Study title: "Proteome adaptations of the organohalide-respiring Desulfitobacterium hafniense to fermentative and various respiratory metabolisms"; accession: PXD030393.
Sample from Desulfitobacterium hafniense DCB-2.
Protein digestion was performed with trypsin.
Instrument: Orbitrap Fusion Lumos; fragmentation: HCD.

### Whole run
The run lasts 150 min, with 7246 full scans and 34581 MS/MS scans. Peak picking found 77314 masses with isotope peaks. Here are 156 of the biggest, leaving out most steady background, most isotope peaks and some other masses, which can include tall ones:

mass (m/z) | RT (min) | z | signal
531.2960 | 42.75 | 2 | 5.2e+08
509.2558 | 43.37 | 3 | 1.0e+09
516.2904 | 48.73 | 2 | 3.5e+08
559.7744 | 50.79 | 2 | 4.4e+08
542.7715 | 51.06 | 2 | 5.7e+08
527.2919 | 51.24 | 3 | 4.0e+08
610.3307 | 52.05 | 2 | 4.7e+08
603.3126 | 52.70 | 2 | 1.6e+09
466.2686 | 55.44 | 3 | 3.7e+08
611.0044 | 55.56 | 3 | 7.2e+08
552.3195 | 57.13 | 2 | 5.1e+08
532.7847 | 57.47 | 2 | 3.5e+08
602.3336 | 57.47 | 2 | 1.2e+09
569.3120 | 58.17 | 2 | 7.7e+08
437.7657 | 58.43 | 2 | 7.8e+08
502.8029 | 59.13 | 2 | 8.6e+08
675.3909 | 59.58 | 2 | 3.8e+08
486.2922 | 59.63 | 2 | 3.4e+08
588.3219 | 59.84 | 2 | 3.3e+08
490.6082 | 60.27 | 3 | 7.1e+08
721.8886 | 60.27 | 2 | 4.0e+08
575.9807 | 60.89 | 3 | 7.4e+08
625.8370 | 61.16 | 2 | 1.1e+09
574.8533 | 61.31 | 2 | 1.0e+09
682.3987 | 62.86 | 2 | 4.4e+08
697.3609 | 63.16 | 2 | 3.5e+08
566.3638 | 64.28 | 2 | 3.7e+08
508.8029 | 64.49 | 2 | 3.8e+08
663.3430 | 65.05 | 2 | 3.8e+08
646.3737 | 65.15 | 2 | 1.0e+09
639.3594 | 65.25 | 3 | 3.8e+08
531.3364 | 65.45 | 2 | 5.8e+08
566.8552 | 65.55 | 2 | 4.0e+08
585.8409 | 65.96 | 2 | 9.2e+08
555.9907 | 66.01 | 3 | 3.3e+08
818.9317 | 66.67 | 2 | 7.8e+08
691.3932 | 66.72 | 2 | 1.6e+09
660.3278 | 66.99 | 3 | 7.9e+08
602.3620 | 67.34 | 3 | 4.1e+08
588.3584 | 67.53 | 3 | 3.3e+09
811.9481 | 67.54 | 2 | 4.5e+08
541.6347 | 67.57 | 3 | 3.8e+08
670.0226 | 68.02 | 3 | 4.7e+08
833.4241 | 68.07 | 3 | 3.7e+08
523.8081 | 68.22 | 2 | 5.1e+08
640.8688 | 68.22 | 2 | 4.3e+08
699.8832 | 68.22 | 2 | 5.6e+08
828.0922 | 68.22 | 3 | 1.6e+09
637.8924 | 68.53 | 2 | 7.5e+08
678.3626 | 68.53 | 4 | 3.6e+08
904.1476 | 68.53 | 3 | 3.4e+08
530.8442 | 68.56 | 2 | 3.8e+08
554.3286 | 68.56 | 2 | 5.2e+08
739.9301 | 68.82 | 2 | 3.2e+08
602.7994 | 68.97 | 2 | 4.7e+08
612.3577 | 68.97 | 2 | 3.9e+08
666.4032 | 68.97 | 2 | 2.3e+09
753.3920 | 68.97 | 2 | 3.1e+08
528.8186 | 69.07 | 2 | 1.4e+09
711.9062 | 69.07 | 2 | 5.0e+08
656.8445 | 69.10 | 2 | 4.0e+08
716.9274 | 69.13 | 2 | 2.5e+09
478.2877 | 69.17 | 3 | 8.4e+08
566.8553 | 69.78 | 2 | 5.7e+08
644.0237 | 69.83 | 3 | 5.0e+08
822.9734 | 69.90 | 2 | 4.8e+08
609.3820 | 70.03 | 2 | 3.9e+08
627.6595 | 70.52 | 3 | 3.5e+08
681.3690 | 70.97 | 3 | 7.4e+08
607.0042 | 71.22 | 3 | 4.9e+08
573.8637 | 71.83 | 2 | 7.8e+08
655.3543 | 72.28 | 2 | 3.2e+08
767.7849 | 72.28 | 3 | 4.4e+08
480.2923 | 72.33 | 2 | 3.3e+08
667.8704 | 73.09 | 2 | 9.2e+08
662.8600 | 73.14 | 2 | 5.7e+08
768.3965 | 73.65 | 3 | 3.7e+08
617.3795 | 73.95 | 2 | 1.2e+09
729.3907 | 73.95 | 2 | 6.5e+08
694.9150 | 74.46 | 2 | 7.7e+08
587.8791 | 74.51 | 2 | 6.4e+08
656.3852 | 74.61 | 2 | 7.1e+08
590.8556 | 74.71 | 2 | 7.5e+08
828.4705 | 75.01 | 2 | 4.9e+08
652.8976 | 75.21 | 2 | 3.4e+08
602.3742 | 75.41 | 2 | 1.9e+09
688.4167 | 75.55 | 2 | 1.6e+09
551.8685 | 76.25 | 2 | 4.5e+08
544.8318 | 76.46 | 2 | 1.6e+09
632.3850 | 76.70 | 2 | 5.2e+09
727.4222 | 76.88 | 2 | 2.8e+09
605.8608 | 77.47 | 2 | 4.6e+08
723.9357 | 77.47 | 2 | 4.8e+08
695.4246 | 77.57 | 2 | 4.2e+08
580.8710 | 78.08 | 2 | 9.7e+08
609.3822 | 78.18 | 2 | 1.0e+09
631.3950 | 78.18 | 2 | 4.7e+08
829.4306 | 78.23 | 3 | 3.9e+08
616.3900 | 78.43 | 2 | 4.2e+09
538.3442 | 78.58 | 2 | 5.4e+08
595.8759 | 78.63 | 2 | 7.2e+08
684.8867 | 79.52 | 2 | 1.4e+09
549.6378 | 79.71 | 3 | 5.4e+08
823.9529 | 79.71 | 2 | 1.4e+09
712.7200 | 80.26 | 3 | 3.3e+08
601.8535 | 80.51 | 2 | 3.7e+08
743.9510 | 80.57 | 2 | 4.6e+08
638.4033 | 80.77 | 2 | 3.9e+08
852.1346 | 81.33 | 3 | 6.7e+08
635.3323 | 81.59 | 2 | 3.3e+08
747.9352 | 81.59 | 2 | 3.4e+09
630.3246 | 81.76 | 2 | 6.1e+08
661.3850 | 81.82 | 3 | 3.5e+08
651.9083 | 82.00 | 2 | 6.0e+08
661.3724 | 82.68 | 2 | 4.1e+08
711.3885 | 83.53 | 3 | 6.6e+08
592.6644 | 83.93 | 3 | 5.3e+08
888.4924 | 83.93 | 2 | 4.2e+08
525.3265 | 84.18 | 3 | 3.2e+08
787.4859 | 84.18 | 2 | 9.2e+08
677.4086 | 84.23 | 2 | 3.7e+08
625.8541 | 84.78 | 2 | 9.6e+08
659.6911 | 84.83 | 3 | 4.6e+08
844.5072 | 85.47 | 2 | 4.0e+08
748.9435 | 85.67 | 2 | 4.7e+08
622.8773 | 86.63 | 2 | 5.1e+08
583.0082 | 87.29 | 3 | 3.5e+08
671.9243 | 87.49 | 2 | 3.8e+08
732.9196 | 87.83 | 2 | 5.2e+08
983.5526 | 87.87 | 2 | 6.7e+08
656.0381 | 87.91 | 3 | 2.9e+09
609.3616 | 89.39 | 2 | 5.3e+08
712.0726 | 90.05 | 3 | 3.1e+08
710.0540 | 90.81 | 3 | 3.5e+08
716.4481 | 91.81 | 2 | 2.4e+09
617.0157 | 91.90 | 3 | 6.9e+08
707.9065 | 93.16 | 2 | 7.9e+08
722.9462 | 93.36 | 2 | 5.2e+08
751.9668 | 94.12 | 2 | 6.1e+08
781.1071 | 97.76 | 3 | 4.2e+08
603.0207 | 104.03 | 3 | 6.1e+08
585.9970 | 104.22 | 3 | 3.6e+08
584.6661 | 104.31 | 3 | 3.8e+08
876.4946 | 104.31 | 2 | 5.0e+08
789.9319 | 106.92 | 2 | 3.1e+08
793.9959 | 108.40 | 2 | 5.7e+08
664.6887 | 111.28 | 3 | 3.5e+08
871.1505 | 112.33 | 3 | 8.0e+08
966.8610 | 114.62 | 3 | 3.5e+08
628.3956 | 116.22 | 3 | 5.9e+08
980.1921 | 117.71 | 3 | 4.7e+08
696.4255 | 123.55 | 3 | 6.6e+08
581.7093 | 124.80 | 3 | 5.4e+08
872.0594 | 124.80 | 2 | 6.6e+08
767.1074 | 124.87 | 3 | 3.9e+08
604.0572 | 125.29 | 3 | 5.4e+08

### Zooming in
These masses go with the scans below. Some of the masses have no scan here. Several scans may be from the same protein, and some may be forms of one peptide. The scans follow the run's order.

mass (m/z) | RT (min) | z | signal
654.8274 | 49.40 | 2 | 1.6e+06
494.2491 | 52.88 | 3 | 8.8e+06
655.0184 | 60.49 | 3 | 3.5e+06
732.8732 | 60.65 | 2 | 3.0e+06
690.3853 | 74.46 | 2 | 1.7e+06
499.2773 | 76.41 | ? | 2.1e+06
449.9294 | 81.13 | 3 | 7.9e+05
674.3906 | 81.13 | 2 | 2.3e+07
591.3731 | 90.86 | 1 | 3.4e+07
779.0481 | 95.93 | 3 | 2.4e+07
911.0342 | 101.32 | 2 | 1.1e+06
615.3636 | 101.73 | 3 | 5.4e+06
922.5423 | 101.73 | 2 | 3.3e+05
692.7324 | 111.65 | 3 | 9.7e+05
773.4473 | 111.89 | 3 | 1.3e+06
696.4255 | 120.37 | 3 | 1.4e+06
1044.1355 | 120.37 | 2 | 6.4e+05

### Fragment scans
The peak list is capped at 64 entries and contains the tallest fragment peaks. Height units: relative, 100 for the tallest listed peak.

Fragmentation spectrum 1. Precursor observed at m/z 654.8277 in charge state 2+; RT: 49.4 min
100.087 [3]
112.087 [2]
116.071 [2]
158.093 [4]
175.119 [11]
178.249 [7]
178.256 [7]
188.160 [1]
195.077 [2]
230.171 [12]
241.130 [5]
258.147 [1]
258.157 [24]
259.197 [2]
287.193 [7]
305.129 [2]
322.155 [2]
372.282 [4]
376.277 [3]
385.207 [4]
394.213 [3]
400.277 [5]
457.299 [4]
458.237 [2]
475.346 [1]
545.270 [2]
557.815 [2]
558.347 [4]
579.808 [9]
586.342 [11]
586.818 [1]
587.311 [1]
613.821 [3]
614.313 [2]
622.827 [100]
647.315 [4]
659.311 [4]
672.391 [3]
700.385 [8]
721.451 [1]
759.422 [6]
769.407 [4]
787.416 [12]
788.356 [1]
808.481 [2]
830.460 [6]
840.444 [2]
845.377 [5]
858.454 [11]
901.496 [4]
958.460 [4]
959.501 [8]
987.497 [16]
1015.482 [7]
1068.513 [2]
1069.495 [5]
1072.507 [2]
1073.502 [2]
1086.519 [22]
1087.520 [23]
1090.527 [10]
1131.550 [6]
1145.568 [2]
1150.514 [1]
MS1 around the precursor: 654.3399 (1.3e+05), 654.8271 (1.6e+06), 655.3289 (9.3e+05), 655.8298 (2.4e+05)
Possible sequences:
- (tmt)-GLGENSAEM(ox)R, probability 99%
From: Acetate kinase (ackA, B8FRT2)
Fragment matches: {"immonium R-NH3": 112.09, "y1-NH3": 158.09, "y1": 175.12, "intact tag": 230.17, "y2-CH4SO": 258.16, "a1": 259.20, "b1": 287.19, "y2-NH3": 305.13, "y2": 322.16, "a2": 372.28, "b2": 400.28, "b3": 457.30, "y4-CH4SO": 458.24, "y5-CH4SO": 545.27, "a4": 558.35, "b4": 586.34, "precursor-CH4SO++": 622.83, "y6-CH4SO": 659.31, "a5": 672.39, "b5": 700.39, "a6": 759.42, "b6-H2O": 769.41, "b6": 787.42, "y7-CH4SO": 788.36, "a7": 830.46, "b7-H2O": 840.44, "y8-CH4SO": 845.38, "b7": 858.45, "y9-CH4SO": 958.46, "a8": 959.50, "b8": 987.50}

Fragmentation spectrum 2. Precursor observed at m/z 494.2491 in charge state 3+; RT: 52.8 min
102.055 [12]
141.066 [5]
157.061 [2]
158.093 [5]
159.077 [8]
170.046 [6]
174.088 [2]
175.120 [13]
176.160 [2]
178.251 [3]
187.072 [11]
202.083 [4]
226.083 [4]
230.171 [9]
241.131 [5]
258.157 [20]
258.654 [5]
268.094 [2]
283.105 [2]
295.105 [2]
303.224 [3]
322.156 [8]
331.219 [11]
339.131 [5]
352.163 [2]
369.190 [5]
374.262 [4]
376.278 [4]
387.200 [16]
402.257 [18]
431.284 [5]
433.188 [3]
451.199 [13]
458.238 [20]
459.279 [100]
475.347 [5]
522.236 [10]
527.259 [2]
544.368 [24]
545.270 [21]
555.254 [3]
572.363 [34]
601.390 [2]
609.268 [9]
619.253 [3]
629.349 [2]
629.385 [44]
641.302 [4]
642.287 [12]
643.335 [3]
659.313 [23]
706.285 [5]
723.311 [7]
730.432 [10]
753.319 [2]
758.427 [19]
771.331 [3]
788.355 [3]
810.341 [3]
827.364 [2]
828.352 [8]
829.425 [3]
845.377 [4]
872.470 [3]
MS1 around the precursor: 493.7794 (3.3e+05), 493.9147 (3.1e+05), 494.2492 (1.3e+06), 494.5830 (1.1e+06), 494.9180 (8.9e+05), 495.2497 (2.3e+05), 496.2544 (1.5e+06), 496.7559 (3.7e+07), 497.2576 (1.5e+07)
Compared with scan 1, this peptide measures about 172.08 Da heavier. Recurring here: that scan's y1 and y2. Shifted by that mass: scan 1's b1 to 459.28 (b3 here), b2 to 572.36 (b4 here), b3 to 629.39 (b5 here), b4 to 758.43 (b6 here), b5 to 872.47 (b7 here).
Possible sequences:
- (tmt)-TAGLGENSAEM(ox)R, probability 99%
From: Acetate kinase (ackA, B8FRT2)
Fragment matches: {"immonium E": 102.06, "int(SA-H2O)": 141.07, "y1-NH3": 158.09, "int(SA)": 159.08, "int(NS-CO)": 174.09, "y1": 175.12, "int(GE)": 187.07, "int(NS)": 202.08, "intact tag": 230.17, "y2-CH4SO": 258.16, "a1": 303.22, "y2": 322.16, "b1": 331.22, "a2": 374.26, "y3-CH4SO": 387.20, "b2": 402.26, "a3": 431.28, "y3-H2O": 433.19, "y3": 451.20, "y4-CH4SO": 458.24, "b3": 459.28, "y4": 522.24, "a4": 544.37, "y5-CH4SO": 545.27, "b4": 572.36, "a5": 601.39, "y5": 609.27, "b5": 629.39, "y6-CH4SO": 659.31, "y6-NH3": 706.29, "y6": 723.31, "a6": 730.43, "b6": 758.43, "y7-CH4SO": 788.36, "y8-CH4SO": 845.38, "b7": 872.47}

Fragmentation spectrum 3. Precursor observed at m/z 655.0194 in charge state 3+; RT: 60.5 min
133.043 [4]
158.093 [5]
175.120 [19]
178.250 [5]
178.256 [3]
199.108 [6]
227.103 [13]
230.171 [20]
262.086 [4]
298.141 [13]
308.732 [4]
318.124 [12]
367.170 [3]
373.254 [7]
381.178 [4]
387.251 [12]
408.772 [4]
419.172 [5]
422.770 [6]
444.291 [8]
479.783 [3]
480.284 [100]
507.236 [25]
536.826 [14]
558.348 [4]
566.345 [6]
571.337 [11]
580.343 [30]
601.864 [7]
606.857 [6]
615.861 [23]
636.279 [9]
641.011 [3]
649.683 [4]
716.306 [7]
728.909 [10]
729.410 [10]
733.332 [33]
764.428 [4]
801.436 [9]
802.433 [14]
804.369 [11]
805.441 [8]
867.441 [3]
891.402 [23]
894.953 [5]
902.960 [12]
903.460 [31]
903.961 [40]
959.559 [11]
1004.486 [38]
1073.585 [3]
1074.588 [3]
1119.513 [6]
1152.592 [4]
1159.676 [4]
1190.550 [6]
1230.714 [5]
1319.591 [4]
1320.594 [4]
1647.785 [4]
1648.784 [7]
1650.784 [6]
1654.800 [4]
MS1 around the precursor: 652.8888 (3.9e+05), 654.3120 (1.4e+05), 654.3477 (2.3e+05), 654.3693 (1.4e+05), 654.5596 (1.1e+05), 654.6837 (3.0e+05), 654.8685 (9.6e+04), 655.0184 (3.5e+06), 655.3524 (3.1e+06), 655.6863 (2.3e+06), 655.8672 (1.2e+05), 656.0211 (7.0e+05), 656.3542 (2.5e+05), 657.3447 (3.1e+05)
Possible sequences:
- (tmt)-GK(tmt)EADISAPEATC(cam)R, probability 99%
From: Acetate kinase (ackA, B8FRT2)
Fragment matches: {"immonium C(cam)": 133.04, "y1-NH3": 158.09, "y1": 175.12, "int(PE-CO)": 199.11, "int(PE)": 227.10, "intact tag": 230.17, "int(TC(cam))": 262.09, "int(APE)": 298.14, "y2-NH3": 318.12, "y6++": 367.17, "b3++": 387.25, "y3-NH3": 419.17, "b4++": 422.77, "b5++": 480.28, "y4": 507.24, "b6++": 536.83, "int(K(tmt)EA)": 558.35, "b7-H2O++": 571.34, "b7++": 580.34, "b8-H2O++": 606.86, "b8++": 615.86, "y5": 636.28, "y6-NH3": 716.31, "b10++": 728.91, "b10++ M+1": 729.41, "y6": 733.33, "b11++": 764.43, "y7": 804.37, "y8": 891.40, "b5": 959.56, "y9": 1004.49, "y10": 1119.51, "b7": 1159.68, "y11": 1190.55, "b8": 1230.71, "y12": 1319.59, "y12 M+1": 1320.59}

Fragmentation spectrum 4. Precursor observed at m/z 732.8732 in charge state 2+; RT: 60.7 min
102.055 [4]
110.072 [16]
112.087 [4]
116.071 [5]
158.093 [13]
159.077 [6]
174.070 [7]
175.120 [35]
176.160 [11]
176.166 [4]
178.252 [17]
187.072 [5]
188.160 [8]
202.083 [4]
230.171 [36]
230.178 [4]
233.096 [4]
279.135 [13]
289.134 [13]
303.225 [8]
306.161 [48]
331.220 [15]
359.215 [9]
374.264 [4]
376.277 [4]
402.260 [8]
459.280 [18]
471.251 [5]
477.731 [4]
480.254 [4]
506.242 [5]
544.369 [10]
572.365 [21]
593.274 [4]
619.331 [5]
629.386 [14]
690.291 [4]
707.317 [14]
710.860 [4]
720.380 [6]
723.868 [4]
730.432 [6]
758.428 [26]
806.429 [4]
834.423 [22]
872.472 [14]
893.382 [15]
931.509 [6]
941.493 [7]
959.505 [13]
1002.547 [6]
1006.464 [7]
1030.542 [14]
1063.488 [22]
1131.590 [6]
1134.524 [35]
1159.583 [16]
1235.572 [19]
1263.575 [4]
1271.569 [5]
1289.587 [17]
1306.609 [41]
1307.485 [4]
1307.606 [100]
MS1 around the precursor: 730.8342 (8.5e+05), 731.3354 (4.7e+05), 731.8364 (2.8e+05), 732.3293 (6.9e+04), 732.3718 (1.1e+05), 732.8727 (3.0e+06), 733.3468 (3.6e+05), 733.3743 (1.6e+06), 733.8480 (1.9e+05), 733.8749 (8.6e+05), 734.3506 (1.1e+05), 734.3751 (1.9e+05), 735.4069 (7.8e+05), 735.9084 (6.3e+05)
Against scan 2, the neutral mass is about 15.99 Da lighter. The peaks in common include scan 2's b1, b2, b3, b4, b5, b6, b7 and y1. Shifted by that mass: that scan's y2 to 306.16, y4 to 506.24, y5 to 593.27, y6 to 707.32.
Possible sequences:
- (tmt)-TAGLGENSAEMR, probability 99%
From: Acetate kinase (ackA, B8FRT2)
Fragment matches: {"immonium E": 102.06, "immonium R-NH3": 112.09, "y1-NH3": 158.09, "int(SA)": 159.08, "y1": 175.12, "int(GE)": 187.07, "int(NS)": 202.08, "intact tag": 230.17, "y2-NH3": 289.13, "a1": 303.23, "y2": 306.16, "b1": 331.22, "a2": 374.26, "b2": 402.26, "b3": 459.28, "y4": 506.24, "a4": 544.37, "b4": 572.37, "y5": 593.27, "b5": 629.39, "y6-NH3": 690.29, "y6": 707.32, "precursor-H2O++": 723.87, "a6": 730.43, "b6": 758.43, "b7": 872.47, "y8": 893.38, "a8": 931.51, "b8-H2O": 941.49, "b8": 959.51, "a9": 1002.55, "y9": 1006.46, "b9": 1030.54, "y10": 1063.49, "a10": 1131.59, "y11": 1134.52, "b10": 1159.58}

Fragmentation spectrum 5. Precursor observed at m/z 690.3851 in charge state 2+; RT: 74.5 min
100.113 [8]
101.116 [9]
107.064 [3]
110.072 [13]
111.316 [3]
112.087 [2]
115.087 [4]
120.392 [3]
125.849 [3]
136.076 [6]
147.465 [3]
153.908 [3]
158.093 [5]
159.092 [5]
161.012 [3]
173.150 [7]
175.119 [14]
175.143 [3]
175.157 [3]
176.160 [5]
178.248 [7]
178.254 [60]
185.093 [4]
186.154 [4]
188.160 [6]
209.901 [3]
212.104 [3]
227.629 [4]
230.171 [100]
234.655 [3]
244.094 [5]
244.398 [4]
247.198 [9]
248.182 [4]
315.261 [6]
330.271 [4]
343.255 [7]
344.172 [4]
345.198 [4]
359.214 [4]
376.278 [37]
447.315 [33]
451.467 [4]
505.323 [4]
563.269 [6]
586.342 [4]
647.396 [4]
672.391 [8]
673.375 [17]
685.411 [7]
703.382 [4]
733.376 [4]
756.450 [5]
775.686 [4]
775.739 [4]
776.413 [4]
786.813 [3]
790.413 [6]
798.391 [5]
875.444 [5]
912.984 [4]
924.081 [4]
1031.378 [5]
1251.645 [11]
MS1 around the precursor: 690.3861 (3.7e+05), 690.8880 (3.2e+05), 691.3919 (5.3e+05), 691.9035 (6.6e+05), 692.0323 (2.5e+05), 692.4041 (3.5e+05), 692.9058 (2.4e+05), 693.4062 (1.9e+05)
Possible sequences:
- (tmt)-W(diox)DAVAAEK(tmt), probability 40%
- something unlisted, probability 60%
From: Glutamine--fructose-6-phosphate aminotransferase [isomerizing] (glmS, B8FX13), if the peptide is right
Fragment matches: {"immonium W": 159.09, "intact tag": 230.17, "y1": 376.28, "y2": 505.32, "b2": 563.27, "y4": 647.40, "b4": 733.38, "b6": 875.44}

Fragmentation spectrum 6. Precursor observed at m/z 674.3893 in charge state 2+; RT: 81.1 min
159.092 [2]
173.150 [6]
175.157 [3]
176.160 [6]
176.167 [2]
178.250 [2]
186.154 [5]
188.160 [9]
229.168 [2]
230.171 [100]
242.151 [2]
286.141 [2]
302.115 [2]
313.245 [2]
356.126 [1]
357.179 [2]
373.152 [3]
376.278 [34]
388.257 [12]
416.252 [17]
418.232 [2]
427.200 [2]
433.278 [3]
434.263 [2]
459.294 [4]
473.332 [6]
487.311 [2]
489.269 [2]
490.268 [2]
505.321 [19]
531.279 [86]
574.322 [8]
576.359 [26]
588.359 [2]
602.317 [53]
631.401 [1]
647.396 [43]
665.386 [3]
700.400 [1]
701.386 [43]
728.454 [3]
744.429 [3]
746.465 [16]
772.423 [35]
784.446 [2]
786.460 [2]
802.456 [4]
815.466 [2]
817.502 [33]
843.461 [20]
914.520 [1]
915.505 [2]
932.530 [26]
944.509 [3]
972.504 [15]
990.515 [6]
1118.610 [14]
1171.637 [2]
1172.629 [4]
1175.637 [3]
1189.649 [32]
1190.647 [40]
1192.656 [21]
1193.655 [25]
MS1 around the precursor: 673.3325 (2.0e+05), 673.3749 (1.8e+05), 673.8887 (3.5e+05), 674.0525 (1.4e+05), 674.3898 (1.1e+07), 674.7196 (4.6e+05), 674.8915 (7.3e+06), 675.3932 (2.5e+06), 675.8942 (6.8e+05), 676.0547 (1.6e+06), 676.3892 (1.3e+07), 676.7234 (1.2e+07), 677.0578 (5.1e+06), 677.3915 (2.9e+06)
Possible sequences:
- (tmt)-WDAVAAEK(tmt), probability 99%
From: Glutamine--fructose-6-phosphate aminotransferase [isomerizing] (glmS, B8FX13)
Fragment matches: {"immonium W": 159.09, "intact tag": 230.17, "int(AVA)": 242.15, "int(DAV)": 286.14, "int(DAVA)": 357.18, "y1": 376.28, "a1": 388.26, "b1": 416.25, "y2-H2O": 487.31, "y2": 505.32, "b2": 531.28, "a3": 574.32, "y3": 576.36, "b3": 602.32, "y4": 647.40, "precursor-H2O++": 665.39, "b4": 701.39, "y5-H2O": 728.45, "a5": 744.43, "y5": 746.47, "b5": 772.42, "a6": 815.47, "y6": 817.50, "b6": 843.46, "y7-H2O": 914.52, "y7-NH3": 915.51, "y7": 932.53, "a7": 944.51, "b7": 972.50}

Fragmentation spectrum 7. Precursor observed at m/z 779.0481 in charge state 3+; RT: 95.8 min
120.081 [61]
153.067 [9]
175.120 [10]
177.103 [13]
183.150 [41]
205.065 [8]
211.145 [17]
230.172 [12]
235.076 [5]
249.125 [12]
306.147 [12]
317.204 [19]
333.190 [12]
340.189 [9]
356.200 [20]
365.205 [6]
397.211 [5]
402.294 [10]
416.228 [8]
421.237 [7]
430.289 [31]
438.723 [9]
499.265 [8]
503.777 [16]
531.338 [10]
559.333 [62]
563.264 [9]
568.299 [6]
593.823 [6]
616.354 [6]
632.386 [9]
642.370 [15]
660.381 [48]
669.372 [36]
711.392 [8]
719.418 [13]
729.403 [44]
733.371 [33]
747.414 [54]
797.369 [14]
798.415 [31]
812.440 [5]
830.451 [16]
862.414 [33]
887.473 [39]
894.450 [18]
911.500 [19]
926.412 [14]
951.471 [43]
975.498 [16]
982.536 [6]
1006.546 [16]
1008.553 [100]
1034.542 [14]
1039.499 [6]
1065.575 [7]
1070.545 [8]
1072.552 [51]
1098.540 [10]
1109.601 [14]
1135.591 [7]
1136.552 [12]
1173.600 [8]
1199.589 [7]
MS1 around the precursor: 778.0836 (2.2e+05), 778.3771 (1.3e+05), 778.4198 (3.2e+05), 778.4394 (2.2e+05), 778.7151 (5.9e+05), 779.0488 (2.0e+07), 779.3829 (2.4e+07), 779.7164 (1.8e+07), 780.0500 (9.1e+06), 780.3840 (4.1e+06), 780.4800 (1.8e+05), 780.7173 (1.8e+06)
Possible sequences:
- (tmt)-SIETSM(ox)GFTPLEGLMM(diox)GTR, probability 45%
- (tmt)-SIETSM(ox)GFTPLEGLM(diox)MGTR, probability 40%
From: Acetate kinase (ackA, B8FRT2)
Fragment matches for the first candidate: {"immonium F": 120.08, "y1": 175.12, "int(PL-CO)": 183.15, "int(M(ox)G)": 205.07, "int(PL)": 211.15, "intact tag": 230.17, "int(SM(ox))": 235.08, "int(FT)": 249.13, "int(GFT)": 306.15, "b1": 317.20, "y3": 333.19, "int(PLE)": 340.19, "int(PLEG)": 397.21, "a2": 402.29, "b2": 430.29, "a3": 531.34, "b3": 559.33, "a4": 632.39, "b4-H2O": 642.37, "b4": 660.38, "a5": 719.42, "b5-H2O": 729.40, "b5": 747.41, "y7": 797.37, "b6-CH4SO": 830.45, "b7-CH4SO": 887.47, "b6": 894.45, "y8": 926.41, "b7": 951.47, "b8-CH4SO": 1034.54, "y9": 1039.50, "a8": 1070.55, "b8": 1098.54, "b9-CH4SO": 1135.59, "y10": 1136.55, "b9": 1199.59}

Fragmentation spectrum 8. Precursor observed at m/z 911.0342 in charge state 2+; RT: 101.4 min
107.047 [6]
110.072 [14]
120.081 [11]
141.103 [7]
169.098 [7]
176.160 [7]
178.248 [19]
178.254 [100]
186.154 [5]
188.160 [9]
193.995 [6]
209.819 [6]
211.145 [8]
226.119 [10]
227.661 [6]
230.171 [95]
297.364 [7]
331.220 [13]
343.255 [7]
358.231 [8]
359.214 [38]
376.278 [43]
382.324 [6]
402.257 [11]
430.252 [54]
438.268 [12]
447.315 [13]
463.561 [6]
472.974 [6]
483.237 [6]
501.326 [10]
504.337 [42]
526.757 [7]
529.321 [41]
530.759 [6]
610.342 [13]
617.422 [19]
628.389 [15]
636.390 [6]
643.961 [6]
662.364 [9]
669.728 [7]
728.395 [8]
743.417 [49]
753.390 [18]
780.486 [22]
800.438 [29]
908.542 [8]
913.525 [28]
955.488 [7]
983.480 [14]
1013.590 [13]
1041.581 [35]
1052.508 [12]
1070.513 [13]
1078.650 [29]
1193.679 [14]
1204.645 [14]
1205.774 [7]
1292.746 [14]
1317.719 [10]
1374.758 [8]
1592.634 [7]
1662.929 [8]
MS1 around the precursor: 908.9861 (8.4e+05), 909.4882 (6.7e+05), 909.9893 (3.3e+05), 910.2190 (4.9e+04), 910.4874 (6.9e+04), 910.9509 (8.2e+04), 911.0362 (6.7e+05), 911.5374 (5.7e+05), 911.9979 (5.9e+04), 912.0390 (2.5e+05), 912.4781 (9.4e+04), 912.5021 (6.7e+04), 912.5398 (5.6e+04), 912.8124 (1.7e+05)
Possible sequences:
- (tmt)-EAVVDGLQYLGAK(tmt), probability 99%
From: Acetate kinase (ackA, B8FRT2)
Fragment matches: {"intact tag": 230.17, "a1": 331.22, "b1": 359.21, "y1": 376.28, "a2": 402.26, "b2": 430.25, "y2": 447.32, "a3": 501.33, "y3": 504.34, "b3": 529.32, "y4": 617.42, "b4": 628.39, "b5": 743.42, "y5": 780.49, "b6": 800.44, "y6": 908.54, "b7": 913.53, "a8": 1013.59, "b8": 1041.58, "y8": 1078.65, "y9": 1193.68, "b9": 1204.65, "y10": 1292.75, "b10": 1317.72, "b11": 1374.76}

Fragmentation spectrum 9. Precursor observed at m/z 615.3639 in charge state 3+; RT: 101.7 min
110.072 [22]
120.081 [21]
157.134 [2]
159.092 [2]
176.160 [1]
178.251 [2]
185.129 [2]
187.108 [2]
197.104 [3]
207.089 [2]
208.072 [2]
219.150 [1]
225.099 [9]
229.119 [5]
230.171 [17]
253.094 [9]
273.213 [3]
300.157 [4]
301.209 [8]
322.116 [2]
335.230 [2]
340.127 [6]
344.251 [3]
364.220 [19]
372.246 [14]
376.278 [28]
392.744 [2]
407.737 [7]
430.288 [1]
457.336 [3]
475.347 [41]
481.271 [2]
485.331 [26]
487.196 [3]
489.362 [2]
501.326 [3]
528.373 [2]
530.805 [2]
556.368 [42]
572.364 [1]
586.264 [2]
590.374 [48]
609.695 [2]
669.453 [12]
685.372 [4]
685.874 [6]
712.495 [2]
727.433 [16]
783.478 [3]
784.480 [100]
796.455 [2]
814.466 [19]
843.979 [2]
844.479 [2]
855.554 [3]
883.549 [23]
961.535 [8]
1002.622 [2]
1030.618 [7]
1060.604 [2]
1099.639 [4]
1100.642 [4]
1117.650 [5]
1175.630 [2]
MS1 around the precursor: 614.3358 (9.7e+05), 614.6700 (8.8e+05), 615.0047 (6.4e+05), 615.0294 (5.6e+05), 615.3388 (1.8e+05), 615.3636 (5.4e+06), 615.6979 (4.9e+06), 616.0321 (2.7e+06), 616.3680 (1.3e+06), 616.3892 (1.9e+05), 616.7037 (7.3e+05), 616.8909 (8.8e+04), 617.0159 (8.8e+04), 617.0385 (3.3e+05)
Possible sequences:
- (tmt)-AALALDVFSHDVK(tmt), probability 99%
From: Acetate kinase (ackA, B8FRT2)
Fragment matches: {"immonium H": 110.07, "immonium F": 120.08, "int(AL-CO)": 157.13, "int(AL)": 185.13, "int(SH-CO)": 197.10, "int(SH-H2O)": 207.09, "int(SH)": 225.10, "int(LD)": 229.12, "intact tag": 230.17, "int(HD)": 253.09, "a1": 273.21, "int(ALD)": 300.16, "b1": 301.21, "int(SHD-H2O)": 322.12, "int(SHD)": 340.13, "a2": 344.25, "y4++": 364.22, "b2": 372.25, "y1": 376.28, "y5++": 407.74, "a3": 457.34, "y2": 475.35, "y6++": 481.27, "b3": 485.33, "int(FSHD)": 487.20, "a4": 528.37, "y7++": 530.81, "b4": 556.37, "y3-H2O": 572.36, "y3": 590.37, "b5": 669.45, "b11++": 685.37, "y4": 727.43, "b6": 784.48, "y5-H2O": 796.46, "y5": 814.47, "a7": 855.55, "b7": 883.55, "y6": 961.54, "a8": 1002.62, "b8": 1030.62, "y7": 1060.60, "b9-H2O": 1099.64, "b9-H2O M+1": 1100.64, "b9": 1117.65, "y8": 1175.63}

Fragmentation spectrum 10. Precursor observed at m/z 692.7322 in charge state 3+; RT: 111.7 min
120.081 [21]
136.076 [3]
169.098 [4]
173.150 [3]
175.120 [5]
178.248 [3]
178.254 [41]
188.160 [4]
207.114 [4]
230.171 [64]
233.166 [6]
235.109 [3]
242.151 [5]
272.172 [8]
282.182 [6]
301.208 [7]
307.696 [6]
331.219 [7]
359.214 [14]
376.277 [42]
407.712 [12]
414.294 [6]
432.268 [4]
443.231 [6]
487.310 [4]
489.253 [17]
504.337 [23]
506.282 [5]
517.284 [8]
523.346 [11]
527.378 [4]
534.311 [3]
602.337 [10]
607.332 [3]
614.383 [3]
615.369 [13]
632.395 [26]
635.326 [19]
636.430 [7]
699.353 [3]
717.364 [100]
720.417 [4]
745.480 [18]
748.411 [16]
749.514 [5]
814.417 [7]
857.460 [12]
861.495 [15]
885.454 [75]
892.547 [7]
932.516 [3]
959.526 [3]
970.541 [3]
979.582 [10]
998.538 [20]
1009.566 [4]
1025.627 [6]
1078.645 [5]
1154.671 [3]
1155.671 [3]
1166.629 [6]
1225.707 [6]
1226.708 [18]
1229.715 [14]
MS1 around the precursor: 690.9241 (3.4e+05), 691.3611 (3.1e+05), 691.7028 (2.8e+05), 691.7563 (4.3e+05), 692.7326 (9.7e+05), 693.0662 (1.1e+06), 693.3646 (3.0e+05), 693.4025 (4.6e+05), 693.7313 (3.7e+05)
Possible sequences:
- (tmt)-SGDLDPAIVSFIQQK(tmt), probability 99%
From: Acetate kinase (ackA, B8FRT2)
Fragment matches: {"immonium F": 120.08, "int(PA)": 169.10, "int(SF-CO)": 207.11, "intact tag": 230.17, "int(SF)": 235.11, "int(IQ)": 242.15, "int(PAI)": 282.18, "y1": 376.28, "y2-NH3": 487.31, "b3": 489.25, "y2": 504.34, "b4": 602.34, "y3-H2O": 614.38, "y3-NH3": 615.37, "y3": 632.40, "b5-H2O": 699.35, "b5": 717.36, "y4": 745.48, "b6": 814.42, "a7": 857.46, "b7": 885.45, "y5": 892.55, "a8": 970.54, "y6": 979.58, "b8": 998.54, "y7": 1078.65, "b10-H2O": 1166.63}
Likely also present: (tmt)-EFELLFK(tmt) (2+, m/z 692.42): b2 506.28, y2 523.35, b3 635.33, y3 636.43, b4 748.41, y4 749.51, b5 861.50, y6 1025.63

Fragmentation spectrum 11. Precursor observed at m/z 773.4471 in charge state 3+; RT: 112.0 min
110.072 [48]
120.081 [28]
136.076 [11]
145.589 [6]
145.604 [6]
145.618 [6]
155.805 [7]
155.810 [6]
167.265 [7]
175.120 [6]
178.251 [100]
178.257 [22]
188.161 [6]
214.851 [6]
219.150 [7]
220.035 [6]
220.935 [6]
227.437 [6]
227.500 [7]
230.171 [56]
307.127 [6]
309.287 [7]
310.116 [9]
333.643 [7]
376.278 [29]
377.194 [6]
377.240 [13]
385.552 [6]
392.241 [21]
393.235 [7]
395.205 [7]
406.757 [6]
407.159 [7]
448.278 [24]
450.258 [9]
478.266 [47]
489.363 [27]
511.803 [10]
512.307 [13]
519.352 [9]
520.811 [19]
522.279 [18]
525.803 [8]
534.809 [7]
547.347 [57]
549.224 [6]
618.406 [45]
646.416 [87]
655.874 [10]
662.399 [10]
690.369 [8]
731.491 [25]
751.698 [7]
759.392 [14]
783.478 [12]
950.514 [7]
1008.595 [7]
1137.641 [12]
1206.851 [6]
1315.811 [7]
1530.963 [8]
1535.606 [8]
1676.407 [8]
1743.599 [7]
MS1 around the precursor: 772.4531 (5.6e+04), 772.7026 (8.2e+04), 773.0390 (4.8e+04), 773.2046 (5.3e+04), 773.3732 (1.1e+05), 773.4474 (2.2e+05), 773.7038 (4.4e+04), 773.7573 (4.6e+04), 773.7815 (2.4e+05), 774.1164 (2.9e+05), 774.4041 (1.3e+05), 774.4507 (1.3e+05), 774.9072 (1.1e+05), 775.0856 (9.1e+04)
Possible sequences:
- (tmt)-FAVVHN(deam)GIIENYIELK(tmt), probability 95%
From: Glutamine--fructose-6-phosphate aminotransferase [isomerizing] (glmS, B8FX13)
Fragment matches: {"immonium H": 110.07, "immonium F": 120.08, "immonium Y": 136.08, "intact tag": 230.17, "int(HN(deam)G)": 310.12, "y1": 376.28, "b1": 377.24, "b5++": 392.24, "int(ENY)": 407.16, "b2": 448.28, "b7++": 478.27, "y2": 489.36, "a3": 519.35, "b8-H2O++": 525.80, "b8++": 534.81, "b3": 547.35, "y3": 618.41, "b4": 646.42, "b10++": 655.87, "y4": 731.49, "b5": 783.48, "y6": 1008.60, "y7": 1137.64}

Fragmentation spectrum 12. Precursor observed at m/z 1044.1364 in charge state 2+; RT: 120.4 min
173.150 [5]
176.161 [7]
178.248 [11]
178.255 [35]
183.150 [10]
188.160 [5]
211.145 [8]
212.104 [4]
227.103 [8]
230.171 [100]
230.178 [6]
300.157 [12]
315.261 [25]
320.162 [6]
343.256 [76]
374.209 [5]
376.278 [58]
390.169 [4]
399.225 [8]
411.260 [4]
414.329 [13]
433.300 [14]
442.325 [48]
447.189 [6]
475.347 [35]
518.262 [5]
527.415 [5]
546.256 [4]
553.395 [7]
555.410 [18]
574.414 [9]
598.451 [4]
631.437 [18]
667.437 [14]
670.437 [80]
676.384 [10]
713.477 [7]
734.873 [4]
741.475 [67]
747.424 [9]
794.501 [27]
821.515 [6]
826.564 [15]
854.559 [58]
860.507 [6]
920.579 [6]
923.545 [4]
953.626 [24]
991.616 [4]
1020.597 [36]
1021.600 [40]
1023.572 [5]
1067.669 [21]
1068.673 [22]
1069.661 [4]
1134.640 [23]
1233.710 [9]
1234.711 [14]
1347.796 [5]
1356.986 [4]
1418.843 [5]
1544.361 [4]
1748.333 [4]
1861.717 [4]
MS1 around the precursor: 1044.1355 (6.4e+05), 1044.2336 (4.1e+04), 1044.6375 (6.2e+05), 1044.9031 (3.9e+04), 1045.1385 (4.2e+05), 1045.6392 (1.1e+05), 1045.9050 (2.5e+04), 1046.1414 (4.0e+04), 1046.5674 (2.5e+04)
Possible sequences:
- (tmt)-LVLDALVNPEYGVVK(tmt), probability 99%
From: Acetate kinase (ackA, B8FRT2)
Fragment matches: {"int(NP)": 212.10, "int(PE)": 227.10, "intact tag": 230.17, "int(LDA)": 300.16, "a1": 315.26, "int(YGV)": 320.16, "b1": 343.26, "y1": 376.28, "int(PEY)": 390.17, "int(VLDA)": 399.23, "a2": 414.33, "b2": 442.33, "int(PEYG)": 447.19, "y2": 475.35, "a3": 527.42, "int(PEYGV)": 546.26, "b3": 555.41, "y3": 574.41, "y4": 631.44, "b4": 670.44, "a5": 713.48, "b5": 741.48, "y5": 794.50, "a6": 826.56, "b6": 854.56, "y6": 923.55, "b7": 953.63, "y7": 1020.60, "y7 M+1": 1021.60, "b8": 1067.67, "b8 M+1": 1068.67, "y8": 1134.64, "y9": 1233.71}

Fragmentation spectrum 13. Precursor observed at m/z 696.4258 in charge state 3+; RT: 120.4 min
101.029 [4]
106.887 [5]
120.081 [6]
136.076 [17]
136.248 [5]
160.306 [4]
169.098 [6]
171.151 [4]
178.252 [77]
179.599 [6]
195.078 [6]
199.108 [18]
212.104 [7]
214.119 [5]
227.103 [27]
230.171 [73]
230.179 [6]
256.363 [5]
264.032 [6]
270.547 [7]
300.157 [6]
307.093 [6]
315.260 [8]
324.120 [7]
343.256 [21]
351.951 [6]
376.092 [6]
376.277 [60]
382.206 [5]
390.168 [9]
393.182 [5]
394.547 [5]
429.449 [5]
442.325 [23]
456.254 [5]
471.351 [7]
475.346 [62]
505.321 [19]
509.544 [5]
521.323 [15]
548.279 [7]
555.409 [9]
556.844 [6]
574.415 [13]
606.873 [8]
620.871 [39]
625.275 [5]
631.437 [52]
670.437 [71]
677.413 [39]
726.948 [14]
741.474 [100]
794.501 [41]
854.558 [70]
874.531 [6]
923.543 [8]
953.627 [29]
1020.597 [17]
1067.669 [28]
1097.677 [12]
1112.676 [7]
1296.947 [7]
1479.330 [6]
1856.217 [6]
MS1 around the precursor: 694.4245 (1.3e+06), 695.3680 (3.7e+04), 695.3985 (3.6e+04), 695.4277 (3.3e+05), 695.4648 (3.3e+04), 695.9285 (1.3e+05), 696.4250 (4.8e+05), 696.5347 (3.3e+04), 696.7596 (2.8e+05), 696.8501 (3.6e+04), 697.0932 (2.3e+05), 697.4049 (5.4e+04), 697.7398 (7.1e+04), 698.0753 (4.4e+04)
The same neutral mass as scan 12, at another charge and at about the same time. Recurring here: that scan's b8, y1, y2, y3, y4, y5, y6 and y7.
Possible sequences:
- (tmt)-LVLDALVNPEYGVVK(tmt), probability 99%
From: Acetate kinase (ackA, B8FRT2)
Fragment matches: {"immonium Y": 136.08, "int(PE-CO)": 199.11, "int(NP)": 212.10, "int(VN)": 214.12, "int(PE)": 227.10, "intact tag": 230.17, "int(LDA)": 300.16, "a1": 315.26, "b1": 343.26, "y1": 376.28, "int(PEY)": 390.17, "b2": 442.33, "y2": 475.35, "b3": 555.41, "y3": 574.42, "y4": 631.44, "b4": 670.44, "b5": 741.47, "y5": 794.50, "b6": 854.56, "y6": 923.54, "b7": 953.63, "y7": 1020.60, "b8": 1067.67}

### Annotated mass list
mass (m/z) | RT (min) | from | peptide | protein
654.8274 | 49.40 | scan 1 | (tmt)-GLGENSAEM(ox)R | ackA
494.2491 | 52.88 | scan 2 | (tmt)-TAGLGENSAEM(ox)R | ackA
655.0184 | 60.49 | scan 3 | (tmt)-GK(tmt)EADISAPEATC(cam)R | ackA
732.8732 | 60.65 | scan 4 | (tmt)-TAGLGENSAEMR | ackA
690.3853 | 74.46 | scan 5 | (tmt)-W(diox)DAVAAEK(tmt) (only a guess) | glmS, if the peptide is right
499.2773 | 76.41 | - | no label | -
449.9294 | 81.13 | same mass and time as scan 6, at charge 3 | (tmt)-WDAVAAEK(tmt) | glmS
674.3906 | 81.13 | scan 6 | (tmt)-WDAVAAEK(tmt) | glmS
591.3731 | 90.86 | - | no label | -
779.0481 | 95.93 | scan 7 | (tmt)-SIETSM(ox)GFTPLEGLMM(diox)GTR (site uncertain) | ackA
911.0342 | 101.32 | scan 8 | (tmt)-EAVVDGLQYLGAK(tmt) | ackA
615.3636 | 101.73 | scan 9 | (tmt)-AALALDVFSHDVK(tmt) | ackA
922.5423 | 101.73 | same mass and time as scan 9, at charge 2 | (tmt)-AALALDVFSHDVK(tmt) | ackA
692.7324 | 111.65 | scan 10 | (tmt)-SGDLDPAIVSFIQQK(tmt) | ackA
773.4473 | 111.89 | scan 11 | (tmt)-FAVVHN(deam)GIIENYIELK(tmt) | glmS
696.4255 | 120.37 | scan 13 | (tmt)-LVLDALVNPEYGVVK(tmt) | ackA
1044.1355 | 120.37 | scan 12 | (tmt)-LVLDALVNPEYGVVK(tmt) | ackA

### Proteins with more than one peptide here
- Scans 1, 2, 3, 4, 7, 8, 9, 10, 12 and 13: 8 peptides of Acetate kinase (ackA, B8FRT2). These scans cover residues 66-80, 223-256, 298-310, 329-353 and 363-376 of its 399 residues.
- Scans 6 and 11: 2 peptides of Glutamine--fructose-6-phosphate aminotransferase [isomerizing] (glmS, B8FX13). These scans cover residues 95-110 and 238-245 of its 607 residues. Scan 5 may belong here too.